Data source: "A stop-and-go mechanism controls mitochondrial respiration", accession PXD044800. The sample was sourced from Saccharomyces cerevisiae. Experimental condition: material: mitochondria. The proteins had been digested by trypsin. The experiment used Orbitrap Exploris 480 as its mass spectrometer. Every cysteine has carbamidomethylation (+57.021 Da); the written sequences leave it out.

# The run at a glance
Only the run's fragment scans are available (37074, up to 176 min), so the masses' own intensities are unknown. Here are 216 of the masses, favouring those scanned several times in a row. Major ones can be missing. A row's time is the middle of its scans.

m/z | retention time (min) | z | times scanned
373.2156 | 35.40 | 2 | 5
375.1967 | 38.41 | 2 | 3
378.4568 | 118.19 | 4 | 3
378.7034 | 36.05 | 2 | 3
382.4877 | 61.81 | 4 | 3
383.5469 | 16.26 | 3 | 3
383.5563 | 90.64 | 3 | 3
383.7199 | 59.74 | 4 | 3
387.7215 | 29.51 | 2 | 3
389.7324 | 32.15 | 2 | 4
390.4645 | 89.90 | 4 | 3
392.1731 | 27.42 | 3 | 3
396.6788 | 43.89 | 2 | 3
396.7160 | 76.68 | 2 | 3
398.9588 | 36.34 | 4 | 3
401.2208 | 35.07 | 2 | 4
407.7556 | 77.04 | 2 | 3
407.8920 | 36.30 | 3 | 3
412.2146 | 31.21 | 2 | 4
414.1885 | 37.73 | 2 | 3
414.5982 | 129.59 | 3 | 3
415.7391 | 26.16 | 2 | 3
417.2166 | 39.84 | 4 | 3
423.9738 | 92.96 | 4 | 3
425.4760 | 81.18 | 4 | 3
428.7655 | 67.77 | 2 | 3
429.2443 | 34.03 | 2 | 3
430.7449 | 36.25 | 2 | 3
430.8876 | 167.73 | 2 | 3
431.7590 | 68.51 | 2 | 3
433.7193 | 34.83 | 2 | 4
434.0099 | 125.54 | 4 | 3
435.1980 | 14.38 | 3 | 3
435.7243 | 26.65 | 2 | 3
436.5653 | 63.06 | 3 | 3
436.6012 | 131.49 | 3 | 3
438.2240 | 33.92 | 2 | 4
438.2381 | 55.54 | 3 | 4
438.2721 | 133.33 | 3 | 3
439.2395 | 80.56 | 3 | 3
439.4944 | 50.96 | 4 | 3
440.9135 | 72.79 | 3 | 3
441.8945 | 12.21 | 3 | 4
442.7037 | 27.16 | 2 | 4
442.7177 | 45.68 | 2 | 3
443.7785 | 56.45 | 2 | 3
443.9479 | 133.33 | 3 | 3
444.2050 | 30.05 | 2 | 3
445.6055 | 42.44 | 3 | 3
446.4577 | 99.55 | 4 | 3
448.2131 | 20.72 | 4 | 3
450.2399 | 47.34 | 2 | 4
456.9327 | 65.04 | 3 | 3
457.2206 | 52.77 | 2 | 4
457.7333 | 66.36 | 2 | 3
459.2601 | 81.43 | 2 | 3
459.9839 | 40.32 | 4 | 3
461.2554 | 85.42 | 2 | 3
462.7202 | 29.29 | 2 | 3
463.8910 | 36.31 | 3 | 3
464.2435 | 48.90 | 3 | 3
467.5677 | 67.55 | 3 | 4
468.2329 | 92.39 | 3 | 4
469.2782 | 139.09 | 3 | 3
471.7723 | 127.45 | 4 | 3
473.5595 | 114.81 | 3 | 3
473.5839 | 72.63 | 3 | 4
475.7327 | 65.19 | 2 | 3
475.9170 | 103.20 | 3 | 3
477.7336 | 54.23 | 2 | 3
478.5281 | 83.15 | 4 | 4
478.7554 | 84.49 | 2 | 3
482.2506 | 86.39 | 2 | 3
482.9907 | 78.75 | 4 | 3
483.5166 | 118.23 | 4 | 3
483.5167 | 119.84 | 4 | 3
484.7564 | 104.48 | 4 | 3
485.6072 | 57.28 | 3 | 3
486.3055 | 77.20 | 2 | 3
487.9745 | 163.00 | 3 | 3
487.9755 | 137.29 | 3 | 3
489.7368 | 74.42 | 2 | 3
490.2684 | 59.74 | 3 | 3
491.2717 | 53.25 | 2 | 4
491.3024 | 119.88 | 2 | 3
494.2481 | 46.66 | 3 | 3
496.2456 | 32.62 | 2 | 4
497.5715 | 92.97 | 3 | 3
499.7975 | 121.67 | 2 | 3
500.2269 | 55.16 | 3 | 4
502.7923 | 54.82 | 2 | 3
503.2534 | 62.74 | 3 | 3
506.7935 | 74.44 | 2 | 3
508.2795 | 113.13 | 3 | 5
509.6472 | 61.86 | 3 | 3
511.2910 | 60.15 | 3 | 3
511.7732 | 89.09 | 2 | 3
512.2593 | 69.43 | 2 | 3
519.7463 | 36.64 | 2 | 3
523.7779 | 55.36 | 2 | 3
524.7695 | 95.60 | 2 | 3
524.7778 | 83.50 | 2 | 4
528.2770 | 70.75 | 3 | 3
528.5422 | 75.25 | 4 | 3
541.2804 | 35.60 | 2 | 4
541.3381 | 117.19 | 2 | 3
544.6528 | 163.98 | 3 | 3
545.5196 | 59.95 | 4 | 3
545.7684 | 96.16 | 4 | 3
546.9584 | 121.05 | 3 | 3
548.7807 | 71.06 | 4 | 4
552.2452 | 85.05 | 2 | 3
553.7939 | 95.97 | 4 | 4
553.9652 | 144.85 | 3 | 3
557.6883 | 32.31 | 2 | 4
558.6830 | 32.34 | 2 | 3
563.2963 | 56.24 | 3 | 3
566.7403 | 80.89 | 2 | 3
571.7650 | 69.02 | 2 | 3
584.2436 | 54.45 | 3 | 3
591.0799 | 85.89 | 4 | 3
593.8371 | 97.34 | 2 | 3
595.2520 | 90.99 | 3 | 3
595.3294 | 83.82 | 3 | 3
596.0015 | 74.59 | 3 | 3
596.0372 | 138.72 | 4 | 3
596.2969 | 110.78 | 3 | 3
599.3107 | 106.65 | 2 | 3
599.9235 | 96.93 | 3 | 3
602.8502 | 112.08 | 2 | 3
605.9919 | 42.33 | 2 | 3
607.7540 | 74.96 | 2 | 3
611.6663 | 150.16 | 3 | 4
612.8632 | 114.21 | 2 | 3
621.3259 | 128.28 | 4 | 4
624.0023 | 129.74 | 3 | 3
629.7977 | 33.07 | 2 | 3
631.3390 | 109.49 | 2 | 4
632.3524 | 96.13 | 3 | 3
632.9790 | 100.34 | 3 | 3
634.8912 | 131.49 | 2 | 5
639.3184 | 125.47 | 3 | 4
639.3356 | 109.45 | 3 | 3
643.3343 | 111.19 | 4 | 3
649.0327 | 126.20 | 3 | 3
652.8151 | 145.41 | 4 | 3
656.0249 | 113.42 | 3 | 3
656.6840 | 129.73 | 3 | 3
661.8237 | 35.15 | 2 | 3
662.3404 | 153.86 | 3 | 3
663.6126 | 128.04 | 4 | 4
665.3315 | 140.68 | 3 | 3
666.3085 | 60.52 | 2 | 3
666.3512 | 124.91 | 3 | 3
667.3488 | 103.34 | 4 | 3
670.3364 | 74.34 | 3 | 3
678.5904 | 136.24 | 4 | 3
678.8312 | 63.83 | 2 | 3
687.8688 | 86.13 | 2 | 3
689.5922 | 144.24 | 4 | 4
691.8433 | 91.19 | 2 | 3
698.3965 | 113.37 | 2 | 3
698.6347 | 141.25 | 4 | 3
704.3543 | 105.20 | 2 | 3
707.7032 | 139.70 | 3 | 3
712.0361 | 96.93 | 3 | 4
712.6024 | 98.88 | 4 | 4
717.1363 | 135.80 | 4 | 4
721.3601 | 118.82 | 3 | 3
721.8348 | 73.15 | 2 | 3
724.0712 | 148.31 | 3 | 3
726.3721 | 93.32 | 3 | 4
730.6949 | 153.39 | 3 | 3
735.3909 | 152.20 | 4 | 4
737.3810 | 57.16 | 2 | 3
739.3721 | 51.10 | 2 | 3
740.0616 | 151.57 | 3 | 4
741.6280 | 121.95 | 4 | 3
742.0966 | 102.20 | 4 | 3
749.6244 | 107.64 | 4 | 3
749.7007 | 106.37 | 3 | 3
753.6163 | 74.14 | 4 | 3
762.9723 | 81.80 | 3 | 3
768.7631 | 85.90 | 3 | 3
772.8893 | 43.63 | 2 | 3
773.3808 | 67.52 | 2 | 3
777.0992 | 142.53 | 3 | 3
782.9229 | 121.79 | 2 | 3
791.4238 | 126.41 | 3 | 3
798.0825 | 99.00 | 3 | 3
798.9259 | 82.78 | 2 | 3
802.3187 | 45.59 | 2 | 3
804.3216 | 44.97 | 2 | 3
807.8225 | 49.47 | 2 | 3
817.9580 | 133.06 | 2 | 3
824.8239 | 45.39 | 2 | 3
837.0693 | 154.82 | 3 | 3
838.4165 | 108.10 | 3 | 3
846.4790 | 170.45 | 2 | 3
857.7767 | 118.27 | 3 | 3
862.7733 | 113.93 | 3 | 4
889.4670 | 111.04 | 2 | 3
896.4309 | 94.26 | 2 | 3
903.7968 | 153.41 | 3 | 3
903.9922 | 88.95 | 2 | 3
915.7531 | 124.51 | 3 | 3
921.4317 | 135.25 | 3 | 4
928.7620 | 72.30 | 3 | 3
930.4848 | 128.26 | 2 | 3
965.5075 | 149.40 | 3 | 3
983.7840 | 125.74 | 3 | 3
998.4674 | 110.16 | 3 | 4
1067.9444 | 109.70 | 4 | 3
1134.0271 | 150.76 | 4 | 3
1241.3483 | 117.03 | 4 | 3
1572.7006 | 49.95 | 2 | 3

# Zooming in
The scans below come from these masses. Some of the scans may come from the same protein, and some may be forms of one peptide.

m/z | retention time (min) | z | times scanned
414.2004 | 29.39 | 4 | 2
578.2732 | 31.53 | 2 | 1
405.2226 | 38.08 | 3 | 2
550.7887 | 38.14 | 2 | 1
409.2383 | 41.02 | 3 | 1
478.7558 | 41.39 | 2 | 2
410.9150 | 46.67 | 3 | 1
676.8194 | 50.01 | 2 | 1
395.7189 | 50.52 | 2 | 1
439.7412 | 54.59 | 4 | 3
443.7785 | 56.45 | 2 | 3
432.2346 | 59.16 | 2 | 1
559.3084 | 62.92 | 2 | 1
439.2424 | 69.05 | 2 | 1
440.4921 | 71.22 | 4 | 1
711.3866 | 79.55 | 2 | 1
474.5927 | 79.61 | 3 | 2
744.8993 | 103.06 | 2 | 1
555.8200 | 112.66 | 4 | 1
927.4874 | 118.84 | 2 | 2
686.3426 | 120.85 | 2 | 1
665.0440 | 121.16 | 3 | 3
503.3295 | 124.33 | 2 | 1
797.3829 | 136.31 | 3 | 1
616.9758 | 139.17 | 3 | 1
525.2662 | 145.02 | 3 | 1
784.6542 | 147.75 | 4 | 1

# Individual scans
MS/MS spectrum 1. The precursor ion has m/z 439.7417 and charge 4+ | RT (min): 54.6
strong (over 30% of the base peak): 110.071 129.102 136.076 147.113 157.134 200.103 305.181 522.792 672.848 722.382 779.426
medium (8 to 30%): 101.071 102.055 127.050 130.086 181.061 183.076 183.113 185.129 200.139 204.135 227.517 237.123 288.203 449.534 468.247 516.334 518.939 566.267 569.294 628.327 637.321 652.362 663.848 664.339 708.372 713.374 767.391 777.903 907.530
Fragment matches:
779.426 → y7
136.076 → immonium Y
129.102 → y1-18
200.103 → internal AQ
722.382 → y13^2
672.848 → y12^2
157.134 → a2
147.113 → y1
305.181 → y3
110.071 → immonium H
522.792 → y9^2
907.530 → y8
204.135 → y2
569.294 → y5
101.071 → immonium Q
185.129 → b2
664.339 → y12-17^2
713.374 → y13-18^2
130.086 → y1-17
468.247 → y4
777.903 → y14-17^2
637.321 → y11^2
663.848 → y12-18^2
628.327 → y11-18^2
Rank 1: IAQVAN(deam)NHKPLTYTGK
Chance of being right: 55%
Alternatives: IAQVANN(deam)HKPLTYTGK - 40%
Too few site-determining ions to place the modification firmly.

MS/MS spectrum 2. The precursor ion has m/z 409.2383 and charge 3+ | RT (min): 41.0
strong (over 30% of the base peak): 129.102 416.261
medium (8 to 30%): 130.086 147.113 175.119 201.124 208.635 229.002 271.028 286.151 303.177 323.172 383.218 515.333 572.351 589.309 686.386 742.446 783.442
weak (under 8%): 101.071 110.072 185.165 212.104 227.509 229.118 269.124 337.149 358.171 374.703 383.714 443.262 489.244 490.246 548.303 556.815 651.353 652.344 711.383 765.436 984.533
Fragment matches:
416.261 → y3
175.119 → y1
572.351 → y5
303.177 → y2
208.635 → y3^2
686.386 → y6
286.151 → y2-17
515.333 → y4
783.442 → y7
269.124 → internal PNG
443.262 → b4
548.303 → y10-17^2
556.815 → y10^2
383.714 → y7-17^2
212.104 → internal PN
101.071 → immonium Q
711.383 → b7
984.533 → y9
Rank 1: LKNSPNGVIQR
Chance of being right: 99%

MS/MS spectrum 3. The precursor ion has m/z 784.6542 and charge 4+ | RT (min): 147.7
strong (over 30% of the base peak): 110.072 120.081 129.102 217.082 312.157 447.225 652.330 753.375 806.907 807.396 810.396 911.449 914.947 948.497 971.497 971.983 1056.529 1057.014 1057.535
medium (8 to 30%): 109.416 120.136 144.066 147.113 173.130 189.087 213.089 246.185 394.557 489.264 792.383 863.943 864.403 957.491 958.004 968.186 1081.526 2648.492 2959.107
Fragment matches:
810.396 → y7
652.330 → y5
911.449 → y8
753.375 → y6
914.947 → b16^2
971.497 → b17^2
447.225 → y8-18^2
312.157 → internal PDV
129.102 → y1-18
120.081 → immonium F
217.082 → b2
110.072 → immonium H
1056.529 → b19^2
189.087 → a2
147.113 → y1
213.089 → internal PD
489.264 → y4
246.185 → y2
792.383 → y7-18
Rank 1: DTPDVLKEYLSDFHPAIIGLTGTYDQVK
Chance of being right: 90%

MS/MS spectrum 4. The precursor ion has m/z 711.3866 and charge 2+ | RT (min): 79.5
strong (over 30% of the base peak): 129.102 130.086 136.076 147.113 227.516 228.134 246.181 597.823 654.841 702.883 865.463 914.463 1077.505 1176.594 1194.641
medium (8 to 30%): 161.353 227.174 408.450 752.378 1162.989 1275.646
Fragment matches:
246.181 → y2
147.113 → y1
129.102 → y1-18
865.463 → y7
597.823 → y10^2
914.463 → b8
1176.594 → b10
130.086 → y1-17
702.883 → precursor-17^2
228.134 → b2
136.076 → immonium Y
1077.505 → b9
1194.641 → y10
654.841 → y11^2
752.378 → y6
1275.646 → b11
Rank 1: LNSNKLEDYVVK
Chance of being right: 99%

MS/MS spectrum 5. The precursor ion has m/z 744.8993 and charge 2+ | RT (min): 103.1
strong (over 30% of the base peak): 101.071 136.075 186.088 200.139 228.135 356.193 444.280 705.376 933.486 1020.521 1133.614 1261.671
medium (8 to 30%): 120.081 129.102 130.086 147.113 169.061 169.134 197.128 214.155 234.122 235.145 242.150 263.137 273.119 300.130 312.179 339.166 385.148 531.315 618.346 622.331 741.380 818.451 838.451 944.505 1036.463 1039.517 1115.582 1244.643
Fragment matches:
1020.521 → y10
200.139 → a2
1133.614 → y11
444.280 → y4
356.193 → b3
705.376 → y7
228.135 → b2
101.071 → immonium Q
933.486 → y9
1261.671 → y12
618.346 → y6
1244.643 → y12-17
622.331 → y12-18^2
818.451 → y8
129.102 → y1-18
339.166 → b3-17
130.086 → y1-17
531.315 → y5
214.155 → internal IQ-28
242.150 → internal IQ
1115.582 → y11-18
147.113 → y1
Rank 1: NIQLSDLSSSPLSK
Chance of being right: 99%

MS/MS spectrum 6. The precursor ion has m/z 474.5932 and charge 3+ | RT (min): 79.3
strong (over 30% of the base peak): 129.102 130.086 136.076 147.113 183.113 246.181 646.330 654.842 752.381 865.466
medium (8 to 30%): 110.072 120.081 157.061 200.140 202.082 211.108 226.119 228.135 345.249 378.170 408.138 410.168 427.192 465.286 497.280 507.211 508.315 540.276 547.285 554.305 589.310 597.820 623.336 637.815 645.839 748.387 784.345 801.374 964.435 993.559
Same neutral mass as scan 4, at another charge and at about the same time. Recurring here: scan 4's b2, y1, y2, y6, y7, y10^2 and y11^2.
Fragment matches:
129.102 → y1-18
865.466 → y7
147.113 → y1
246.181 → y2
752.381 → y6
654.842 → y11^2
646.330 → y11-17^2
130.086 → y1-17
136.076 → immonium Y
508.315 → y4
597.820 → y10^2
202.082 → internal NS
228.135 → b2
623.336 → y5
497.280 → y8^2
993.559 → y8
345.249 → y3
211.108 → b2-17
589.310 → y10-17^2
554.305 → y9^2
200.140 → a2
645.839 → y11-18^2
507.211 → internal EDYV
408.138 → internal EDY
540.276 → b5-17
Rank 1: LNSNKLEDYVVK
Chance of being right: 99%

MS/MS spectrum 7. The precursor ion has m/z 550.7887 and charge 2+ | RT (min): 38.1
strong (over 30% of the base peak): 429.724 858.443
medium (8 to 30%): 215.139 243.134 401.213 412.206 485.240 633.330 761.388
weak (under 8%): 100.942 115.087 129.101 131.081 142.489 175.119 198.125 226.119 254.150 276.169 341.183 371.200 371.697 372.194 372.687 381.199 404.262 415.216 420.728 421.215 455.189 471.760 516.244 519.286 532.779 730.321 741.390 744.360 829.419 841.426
Fragment matches:
429.724 → y7^2
858.443 → y7
215.139 → a2
633.330 → y5
761.388 → y6
485.240 → y8-18^2
243.134 → b2
226.119 → internal PQ
404.262 → y3
175.119 → y1
421.215 → y7-17^2
372.687 → y6-17^2
372.194 → y6-18^2
381.199 → y6^2
519.286 → y4
744.360 → y6-17
841.426 → y7-17
276.169 → y2
198.125 → internal PQ-28
455.189 → internal PQND
Rank 1: LEPQNDKTR
Chance of being right: 99%

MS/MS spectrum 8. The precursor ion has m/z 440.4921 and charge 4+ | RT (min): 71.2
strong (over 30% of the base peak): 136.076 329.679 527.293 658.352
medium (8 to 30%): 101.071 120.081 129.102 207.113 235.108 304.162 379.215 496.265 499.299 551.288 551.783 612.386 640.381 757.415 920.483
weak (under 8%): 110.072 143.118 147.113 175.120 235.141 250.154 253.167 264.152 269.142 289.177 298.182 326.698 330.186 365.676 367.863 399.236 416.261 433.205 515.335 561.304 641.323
Fragment matches:
658.352 → y5
527.293 → b4
136.076 → immonium Y
329.679 → y5^2
235.108 → internal AY
551.783 → y9-17^2
207.113 → internal AY-28
757.415 → y6
101.071 → immonium Q
499.299 → a4
496.265 → y8^2
640.381 → b5
551.288 → y9-18^2
920.483 → y7
304.162 → y2
379.215 → y6^2
612.386 → a5
433.205 → y3
175.120 → y1
561.304 → y4
264.152 → b4^2
399.236 → b3
641.323 → y5-17
253.167 → b2-17
Rank 1: IREQIQAYVPKEER
Chance of being right: 99%

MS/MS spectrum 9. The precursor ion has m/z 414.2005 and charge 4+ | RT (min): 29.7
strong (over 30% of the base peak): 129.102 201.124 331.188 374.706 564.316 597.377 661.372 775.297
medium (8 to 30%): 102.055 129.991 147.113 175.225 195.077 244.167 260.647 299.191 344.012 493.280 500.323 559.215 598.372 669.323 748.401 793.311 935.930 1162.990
Fragment matches:
331.188 → y6^2
374.706 → y7^2
129.102 → y1-18
564.316 → y5
201.124 → internal IS
661.372 → y6
775.297 → b7-18
559.215 → b5-18
147.113 → y1
299.191 → y6-64^2
493.280 → y4
748.401 → y7
102.055 → a1
500.323 → y5-64
793.311 → b7
Rank 1: EM(ox)KGDTDISPAAM(ox)KK
Chance of being right: 90%

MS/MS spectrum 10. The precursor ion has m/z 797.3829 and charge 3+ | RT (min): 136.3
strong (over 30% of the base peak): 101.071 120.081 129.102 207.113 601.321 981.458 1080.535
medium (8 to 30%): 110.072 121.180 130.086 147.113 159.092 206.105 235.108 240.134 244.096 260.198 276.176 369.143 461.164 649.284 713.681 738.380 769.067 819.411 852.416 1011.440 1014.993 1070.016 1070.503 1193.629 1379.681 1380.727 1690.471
Fragment matches:
207.113 → a2
601.321 → y5
129.102 → y1-18
101.071 → immonium Q
120.081 → immonium F
1080.535 → y9
981.458 → y8
1011.440 → b8
130.086 → y1-17
147.113 → y1
1070.016 → y17-17^2
159.092 → immonium W
110.072 → immonium H
260.198 → y2
852.416 → y7
1379.681 → y11
235.108 → b2
738.380 → y6
1193.629 → y10
461.164 → b4-17
Rank 1: SFQDEFKEWLVENHPDELK
Chance of being right: 99%

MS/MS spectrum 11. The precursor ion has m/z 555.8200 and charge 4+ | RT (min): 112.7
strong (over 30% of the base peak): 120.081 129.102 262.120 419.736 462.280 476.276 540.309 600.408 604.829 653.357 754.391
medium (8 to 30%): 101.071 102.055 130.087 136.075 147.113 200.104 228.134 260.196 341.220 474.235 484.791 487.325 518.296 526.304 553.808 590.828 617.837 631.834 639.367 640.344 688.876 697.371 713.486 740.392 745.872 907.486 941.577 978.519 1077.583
Fragment matches:
419.736 → b8^2
604.829 → b11^2
540.309 → b10^2
754.391 → b14^2
476.276 → b9^2
129.102 → y1-18
600.408 → y5
697.371 → b13^2
640.344 → b12^2
228.134 → internal NI
745.872 → b14-17^2
487.325 → y4
147.113 → y1
102.055 → immonium E
341.220 → internal NLL
101.071 → immonium Q
130.087 → y1-17
260.196 → y2
713.486 → y6
941.577 → y8
631.834 → b12-17^2
Rank 1: ARRPSVGNIQEANNLLNIIK
Chance of being right: 99%

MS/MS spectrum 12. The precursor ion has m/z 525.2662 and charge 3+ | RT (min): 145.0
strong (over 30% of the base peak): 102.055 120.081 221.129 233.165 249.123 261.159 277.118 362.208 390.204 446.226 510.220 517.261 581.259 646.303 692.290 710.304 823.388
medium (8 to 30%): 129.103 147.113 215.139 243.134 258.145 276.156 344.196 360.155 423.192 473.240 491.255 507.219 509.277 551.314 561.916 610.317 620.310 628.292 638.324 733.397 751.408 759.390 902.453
Fragment matches:
120.081 → immonium F
221.129 → a2
710.304 → y6
581.259 → y5
249.123 → b2
646.303 → y6-64
362.208 → b3
517.261 → y5-64
102.055 → immonium E
510.220 → y4
390.204 → internal LFE
823.388 → y7
261.159 → internal FL
446.226 → y4-64
692.290 → y6-18
233.165 → internal FL-28
277.118 → internal FE
620.310 → b5-18
638.324 → b5
759.390 → y7-64
276.156 → y2
215.139 → internal EI-28
147.113 → y1
129.103 → y1-18
423.192 → y3
509.277 → b4
243.134 → internal EI
751.408 → b6
733.397 → b6-18
258.145 → y2-18
344.196 → b3-18
Rank 1: TFLFEILEASM(ox)EK
Chance of being right: 99%

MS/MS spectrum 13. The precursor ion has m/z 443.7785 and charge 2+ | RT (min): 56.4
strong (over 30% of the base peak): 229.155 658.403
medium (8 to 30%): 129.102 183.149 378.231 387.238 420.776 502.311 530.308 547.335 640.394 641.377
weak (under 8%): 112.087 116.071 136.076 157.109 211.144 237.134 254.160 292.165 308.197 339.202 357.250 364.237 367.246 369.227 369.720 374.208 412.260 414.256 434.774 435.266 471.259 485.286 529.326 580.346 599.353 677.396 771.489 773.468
Fragment matches:
658.403 → b5
229.155 → y2
641.377 → b5-17
530.308 → b4
378.231 → b6^2
502.311 → a4
640.394 → b5-18
367.246 → b3
292.165 → internal YK
435.266 → precursor-17^2
136.076 → immonium Y
434.774 → precursor-18^2
211.144 → y2-18
599.353 → internal PIYKP
237.134 → b2-17
112.087 → immonium R-17
374.208 → internal PIY
357.250 → y3
369.227 → b6-18^2
369.720 → b6-17^2
254.160 → b2
Rank 1: RPIYKPL
Chance of being right: 98%

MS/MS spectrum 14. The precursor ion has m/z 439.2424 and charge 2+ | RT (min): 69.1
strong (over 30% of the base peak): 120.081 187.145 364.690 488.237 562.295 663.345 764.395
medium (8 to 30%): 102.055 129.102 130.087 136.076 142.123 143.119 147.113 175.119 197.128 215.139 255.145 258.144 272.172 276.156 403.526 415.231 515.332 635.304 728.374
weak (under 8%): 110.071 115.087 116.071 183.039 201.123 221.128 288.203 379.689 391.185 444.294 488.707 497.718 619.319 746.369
Fragment matches:
663.345 → y5
120.081 → immonium F
764.395 → y6
187.145 → a2
562.295 → y4
215.139 → b2
197.128 → b2-18
255.145 → y2-17
175.119 → y1
415.231 → y3
272.172 → y2
Rank 1: ITTFE(me)PR
Chance of being right: 90%

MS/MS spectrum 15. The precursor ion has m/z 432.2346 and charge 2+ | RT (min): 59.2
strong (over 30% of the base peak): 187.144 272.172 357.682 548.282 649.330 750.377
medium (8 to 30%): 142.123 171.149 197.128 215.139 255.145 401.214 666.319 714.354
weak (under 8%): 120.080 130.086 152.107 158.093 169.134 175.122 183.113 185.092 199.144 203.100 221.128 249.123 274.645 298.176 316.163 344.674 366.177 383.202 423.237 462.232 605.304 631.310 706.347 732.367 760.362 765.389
Against scan 14, the neutral mass is about 14.02 Da lighter. Recurring here: scan 14's b2, y1 and y2. Moved by the same mass: that scan's y3 to 401.214, y4 to 548.282, y5 to 649.330, y6 to 750.377.
Fragment matches:
649.330 → y5
750.377 → y6
272.172 → y2
187.144 → a2
548.282 → y4
255.145 → y2-17
215.139 → b2
401.214 → y3
197.128 → b2-18
221.128 → internal TF-28
175.122 → y1
120.080 → immonium F
732.367 → y6-18
249.123 → internal TF
298.176 → b3-18
158.093 → y1-17
274.645 → y4^2
383.202 → y3-18
316.163 → y5-18^2
Rank 1: ITTFEPR
Chance of being right: 99%

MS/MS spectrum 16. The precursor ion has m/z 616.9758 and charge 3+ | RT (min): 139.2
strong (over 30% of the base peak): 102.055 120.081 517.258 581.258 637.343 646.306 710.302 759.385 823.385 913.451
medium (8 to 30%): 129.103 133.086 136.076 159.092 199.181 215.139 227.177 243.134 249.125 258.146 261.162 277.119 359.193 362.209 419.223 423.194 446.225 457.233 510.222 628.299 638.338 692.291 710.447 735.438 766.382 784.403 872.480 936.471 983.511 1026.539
Relative to scan 12, this peptide measures about 275.13 Da heavier. Recurring here: that scan's y3, y4, y5, y6 and y7. Shifted by that mass: that scan's b3 to 637.343 (b5 here), b4 to 784.403 (b6 here), b5 to 913.451 (b7 here), b6 to 1026.539 (b8 here).
Fragment matches:
710.302 → y6
120.081 → immonium F
823.385 → y7
913.451 → b7
581.258 → y5
646.306 → y6-64
759.385 → y7-64
637.343 → b5
102.055 → immonium E
517.258 → y5-64
215.139 → internal EI-28
277.119 → internal FE
510.222 → y4
784.403 → b6
243.134 → internal EI
692.291 → y6-18
1026.539 → b8
423.194 → y3
129.103 → y1-18
766.382 → b6-18
936.471 → y8
258.146 → y2-18
457.233 → b7^2
359.193 → y3-64
446.225 → y4-64
227.177 → internal IL
362.209 → internal TFL
199.181 → internal IL-28
249.125 → internal TF
261.162 → internal FL
Rank 1: M(ox)KTFLFEILEASM(ox)EK
Chance of being right: 99%

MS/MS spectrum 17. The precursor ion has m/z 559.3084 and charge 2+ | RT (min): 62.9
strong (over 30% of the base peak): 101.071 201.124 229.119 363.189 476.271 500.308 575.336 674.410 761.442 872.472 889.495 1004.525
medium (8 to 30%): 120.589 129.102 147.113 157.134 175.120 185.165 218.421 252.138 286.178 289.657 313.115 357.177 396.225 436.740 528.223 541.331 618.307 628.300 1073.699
Fragment matches:
1004.525 → y9
761.442 → y7
575.336 → y5
476.271 → y4
363.189 → y3
101.071 → immonium Q
674.410 → y6
889.495 → y8
229.119 → b2
201.124 → a2
872.472 → y8-17
147.113 → y1
129.102 → y1-18
357.177 → b3
286.178 → internal SVV
436.740 → y8-17^2
Rank 1: IDQSVVISEK
Chance of being right: 99%

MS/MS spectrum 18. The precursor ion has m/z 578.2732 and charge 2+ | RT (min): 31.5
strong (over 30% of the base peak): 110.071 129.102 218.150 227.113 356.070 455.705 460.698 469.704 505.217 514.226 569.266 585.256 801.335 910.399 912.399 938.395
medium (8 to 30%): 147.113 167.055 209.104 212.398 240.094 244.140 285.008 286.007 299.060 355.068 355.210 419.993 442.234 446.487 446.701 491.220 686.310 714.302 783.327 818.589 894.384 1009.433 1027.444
Fragment matches:
801.335 → b7
110.071 → immonium H
469.704 → b8^2
938.395 → b8
218.150 → y2
910.399 → a8
505.217 → b9^2
585.256 → b5
227.113 → b2-17
129.102 → y1-18
569.266 → precursor-18^2
912.399 → y8
460.698 → b8-18^2
783.327 → b7-18
147.113 → y1
714.302 → b6
244.140 → b2
1009.433 → b9
442.234 → y4
686.310 → y6
894.384 → y8-18
355.210 → y3
209.104 → internal HA
Rank 1: SRPEDESHAK
Chance of being right: 99%

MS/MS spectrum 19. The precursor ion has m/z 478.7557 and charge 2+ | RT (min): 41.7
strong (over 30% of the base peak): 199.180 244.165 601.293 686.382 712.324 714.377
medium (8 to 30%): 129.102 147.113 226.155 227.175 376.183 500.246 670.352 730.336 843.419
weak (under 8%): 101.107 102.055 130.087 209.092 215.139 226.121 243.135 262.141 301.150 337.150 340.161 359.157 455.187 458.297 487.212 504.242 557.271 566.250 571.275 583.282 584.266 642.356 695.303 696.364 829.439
Fragment matches:
601.293 → y5
199.180 → a2
712.324 → y6-18
227.175 → b2
730.336 → y6
129.102 → y1-18
376.183 → y3
147.113 → y1
843.419 → y7
583.282 → y5-18
455.187 → internal PQND
487.212 → y4-17
504.242 → y4
226.121 → internal PQ
301.150 → y5^2
262.141 → y2
340.161 → internal PQN
584.266 → y5-17
130.087 → y1-17
215.139 → internal LE-28
102.055 → immonium E
359.157 → y3-17
243.135 → internal LE
101.107 → immonium K
Rank 1: LLEPQNDK
Chance of being right: 99%

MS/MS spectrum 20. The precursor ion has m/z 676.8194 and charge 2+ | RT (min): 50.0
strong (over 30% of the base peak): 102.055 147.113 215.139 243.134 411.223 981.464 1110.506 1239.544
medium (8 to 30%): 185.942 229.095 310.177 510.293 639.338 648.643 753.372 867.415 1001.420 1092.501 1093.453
Fragment matches:
215.139 → a2
1110.506 → y9
411.223 → y3
243.134 → b2
981.464 → y8
147.113 → y1
1239.544 → y10
102.055 → immonium E
310.177 → y2
510.293 → y4
1092.501 → y9-18
867.415 → y7
753.372 → y6
639.338 → y5
229.095 → internal NN
Rank 1: LEENNNEVTYK
Chance of being right: 99%

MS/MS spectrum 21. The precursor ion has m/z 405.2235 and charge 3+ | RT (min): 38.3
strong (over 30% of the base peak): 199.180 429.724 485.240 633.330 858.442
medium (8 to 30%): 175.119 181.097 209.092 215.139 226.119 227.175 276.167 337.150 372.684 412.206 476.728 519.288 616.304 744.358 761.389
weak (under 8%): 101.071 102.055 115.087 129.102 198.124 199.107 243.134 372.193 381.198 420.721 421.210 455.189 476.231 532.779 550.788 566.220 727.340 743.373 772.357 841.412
Compared with scan 7, the neutral mass is about 113.09 Da heavier. Shared peaks include that scan's y1, y2, y4, y5, y6, y6^2, y7 and y7^2.
Fragment matches:
429.724 → y7^2
485.240 → y8-18^2
199.180 → a2
858.442 → y7
633.330 → y5
761.389 → y6
215.139 → internal LE-28
227.175 → b2
372.684 → y6-17^2
519.288 → y4
744.358 → y6-17
276.167 → y2
175.119 → y1
226.119 → internal PQ
616.304 → y5-17
381.198 → y6^2
372.193 → y6-18^2
243.134 → internal LE
101.071 → immonium Q
421.210 → y7-17^2
102.055 → immonium E
198.124 → internal PQ-28
743.373 → y6-18
420.721 → y7-18^2
550.788 → y9^2
841.412 → y7-17
455.189 → internal PQND
Rank 1: LLEPQNDKTR
Chance of being right: 99%

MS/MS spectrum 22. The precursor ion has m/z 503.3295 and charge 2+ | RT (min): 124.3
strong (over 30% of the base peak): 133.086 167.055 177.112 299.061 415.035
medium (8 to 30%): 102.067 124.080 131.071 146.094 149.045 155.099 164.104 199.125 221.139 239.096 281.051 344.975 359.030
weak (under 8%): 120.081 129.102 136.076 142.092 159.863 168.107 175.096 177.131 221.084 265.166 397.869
Fragment matches: none
Rank 1: unknown

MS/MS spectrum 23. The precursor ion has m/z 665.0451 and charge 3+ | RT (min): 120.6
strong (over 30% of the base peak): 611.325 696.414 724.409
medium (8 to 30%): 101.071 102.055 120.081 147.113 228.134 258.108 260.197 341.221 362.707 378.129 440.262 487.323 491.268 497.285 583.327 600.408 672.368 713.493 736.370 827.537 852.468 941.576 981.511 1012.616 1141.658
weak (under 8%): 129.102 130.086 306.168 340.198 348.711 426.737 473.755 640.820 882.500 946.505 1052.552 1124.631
Against scan 11, this peptide measures about 227.14 Da lighter. The peaks in common include scan 11's y1, y2, y4, y5, y6 and y8. Shifted by that mass, divided by the ion's charge: that scan's b8^2 to 306.168 (b6^2 here), b9^2 to 362.707 (b7^2 here), b10^2 to 426.737 (b8^2 here), b14^2 to 640.820 (b12^2 here).
Fragment matches:
611.325 → b6
724.409 → b7
696.414 → a7
852.468 → b8
600.408 → y5
941.576 → y8
101.071 → immonium Q
1141.658 → y10
1012.616 → y9
487.323 → y4
147.113 → y1
981.511 → b9
260.197 → y2
827.537 → y7
362.707 → b7^2
713.493 → y6
102.055 → immonium E
497.285 → b5
228.134 → internal NI
440.262 → b4
258.108 → internal QE
583.327 → a6
341.221 → internal NLL
1124.631 → y10-17
130.086 → y1-17
426.737 → b8^2
306.168 → b6^2
640.820 → b12^2
129.102 → y1-18
1052.552 → b10
Rank 1: RPSVGNIQEANNLLNIIK
Chance of being right: 99%

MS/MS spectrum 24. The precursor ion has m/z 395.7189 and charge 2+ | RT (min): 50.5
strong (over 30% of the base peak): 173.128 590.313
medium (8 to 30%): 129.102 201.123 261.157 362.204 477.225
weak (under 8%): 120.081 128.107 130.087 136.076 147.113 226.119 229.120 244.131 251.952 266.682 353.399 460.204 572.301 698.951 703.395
Fragment matches:
173.128 → a2
590.313 → y5
129.102 → y1-18
362.204 → y3
201.123 → b2
477.225 → y4
261.157 → y2
147.113 → y1
572.301 → y5-18
130.087 → y1-17
460.204 → y4-17
244.131 → y2-17
703.395 → y6
229.120 → internal LD
Rank 1: SLLDTNK
Chance of being right: 99%

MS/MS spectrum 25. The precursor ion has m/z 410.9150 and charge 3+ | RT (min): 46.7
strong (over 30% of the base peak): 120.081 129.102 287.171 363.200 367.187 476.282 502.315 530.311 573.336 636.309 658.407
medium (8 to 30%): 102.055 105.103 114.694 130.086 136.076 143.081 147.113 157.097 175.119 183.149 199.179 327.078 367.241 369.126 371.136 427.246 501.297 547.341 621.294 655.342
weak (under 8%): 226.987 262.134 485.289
Against scan 13, the neutral mass is about 344.18 Da heavier. The peaks in common include scan 13's b3, b4 and b5. Shifted by that mass: that scan's y2 to 573.336 (y5 here).
Fragment matches:
573.336 → y5
287.171 → y5^2
658.407 → b5
502.315 → a4
476.282 → y4
363.200 → y3
530.311 → b4
136.076 → immonium Y
175.119 → y1
367.241 → b3
485.289 → b8^2
Rank 1: RPIYKPLTSR
Chance of being right: 99%

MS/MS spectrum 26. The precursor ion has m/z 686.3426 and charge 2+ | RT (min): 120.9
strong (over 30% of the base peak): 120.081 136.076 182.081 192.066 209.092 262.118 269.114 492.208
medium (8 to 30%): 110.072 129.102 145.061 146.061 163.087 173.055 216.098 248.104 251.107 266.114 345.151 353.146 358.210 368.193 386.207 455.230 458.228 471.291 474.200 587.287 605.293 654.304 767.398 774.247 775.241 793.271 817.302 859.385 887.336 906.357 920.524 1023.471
Fragment matches:
269.114 → y2
182.081 → y1
136.076 → immonium Y
120.081 → immonium F
262.118 → b2
492.208 → b4
605.293 → b5
767.398 → y8
345.151 → b3-18
458.228 → internal NTEI
474.200 → b4-18
216.098 → internal NT
587.287 → b5-18
251.107 → y2-18
654.304 → y7
Rank 1: FNTEIIGTGGLSY
Chance of being right: 99%

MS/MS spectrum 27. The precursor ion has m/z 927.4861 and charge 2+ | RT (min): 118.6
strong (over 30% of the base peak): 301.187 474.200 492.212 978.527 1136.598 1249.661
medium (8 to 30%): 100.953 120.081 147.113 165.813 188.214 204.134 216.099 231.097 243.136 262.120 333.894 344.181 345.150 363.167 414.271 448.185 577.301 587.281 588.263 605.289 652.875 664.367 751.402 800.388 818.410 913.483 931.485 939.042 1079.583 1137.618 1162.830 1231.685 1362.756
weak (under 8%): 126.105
Compared with scan 26, this peptide measures about 482.29 Da heavier. Recurring here: that scan's b2, b4 and b5. Shifted by that mass: that scan's y1 to 664.367 (y6 here), y2 to 751.402 (y7 here), y7 to 1136.598 (y12 here), y8 to 1249.661 (y13 here).
Fragment matches:
301.187 → y3
1136.598 → y12
1249.661 → y13
978.527 → y10
474.200 → b4-18
492.212 → b4
262.120 → b2
1362.756 → y14
1079.583 → y11
345.150 → b3-18
344.181 → internal TEI
204.134 → y2
363.167 → b3
605.289 → b5
231.097 → internal TE
216.099 → internal NT
664.367 → y6
587.281 → b5-18
414.271 → y4
120.081 → immonium F
577.301 → a5
588.263 → b5-17
1231.685 → y13-18
751.402 → y7
147.113 → y1
243.136 → internal EI
Rank 1: FNTEIIGTGGLSYSLPGK
Chance of being right: 99%

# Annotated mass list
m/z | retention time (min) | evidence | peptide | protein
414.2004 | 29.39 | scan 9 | EM(ox)KGDTDISPAAM(ox)KK | MRP51
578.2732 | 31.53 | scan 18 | SRPEDESHAK | MRP51
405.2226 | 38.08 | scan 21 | LLEPQNDKTR | MRP51
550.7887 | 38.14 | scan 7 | LEPQNDKTR | MRP51
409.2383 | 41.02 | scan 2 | LKNSPNGVIQR | MRP51
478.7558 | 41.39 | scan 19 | LLEPQNDK | MRP51
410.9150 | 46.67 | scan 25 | RPIYKPLTSR | MRP51
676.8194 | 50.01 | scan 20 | LEENNNEVTYK | FMP30
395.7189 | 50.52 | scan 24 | SLLDTNK | FMP30
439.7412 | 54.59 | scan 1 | IAQVAN(deam)NHKPLTYTGK (site uncertain) | MRP51
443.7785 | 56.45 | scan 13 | RPIYKPL | MRP51
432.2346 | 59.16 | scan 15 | ITTFEPR | MRP51
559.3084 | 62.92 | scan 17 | IDQSVVISEK | MSS116
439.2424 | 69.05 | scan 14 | ITTFE(me)PR | MRP51
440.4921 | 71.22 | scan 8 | IREQIQAYVPKEER | SCO2
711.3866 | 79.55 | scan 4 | LNSNKLEDYVVK | MRP51
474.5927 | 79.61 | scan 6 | LNSNKLEDYVVK | MRP51
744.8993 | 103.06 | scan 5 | NIQLSDLSSSPLSK | YLR283W
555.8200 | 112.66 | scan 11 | ARRPSVGNIQEANNLLNIIK | MRP51
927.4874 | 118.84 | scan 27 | FNTEIIGTGGLSYSLPGK | MRP51
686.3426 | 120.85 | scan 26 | FNTEIIGTGGLSY | MRP51
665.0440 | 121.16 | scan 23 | RPSVGNIQEANNLLNIIK | MRP51
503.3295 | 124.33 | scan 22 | unknown | -
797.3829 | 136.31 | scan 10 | SFQDEFKEWLVENHPDELK | MRP51
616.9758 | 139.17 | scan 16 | M(ox)KTFLFEILEASM(ox)EK | MRP51
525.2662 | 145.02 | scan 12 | TFLFEILEASM(ox)EK | MRP51
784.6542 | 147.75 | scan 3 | DTPDVLKEYLSDFHPAIIGLTGTYDQVK | SCO2

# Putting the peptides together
- Scans 1, 2, 4, 6, 7, 9, 10, 11, 12, 13, 14, 15, 16, 18, 19, 21, 23, 25, 26 and 27: 18 peptides of Small ribosomal subunit protein bS1m (MRP51, Q02950). These scans cover residues 12-27, 74-80, 112-121, 127-141, 152-182, 196-224, 273-287, 297-306, 312-321 and 323-342 of its 344 residues.
- Scans 3 and 8: 2 peptides of Protein SCO2, mitochondrial (SCO2, P38072). These scans cover residues 192-219 and 275-288 of its 301 residues.
- Scans 20 and 24: 2 peptides of N-acyl-phosphatidylethanolamine-hydrolyzing phospholipase D, mitochondrial (FMP30, Q02883). These scans cover residues 91-101 and 337-343 of its 468 residues.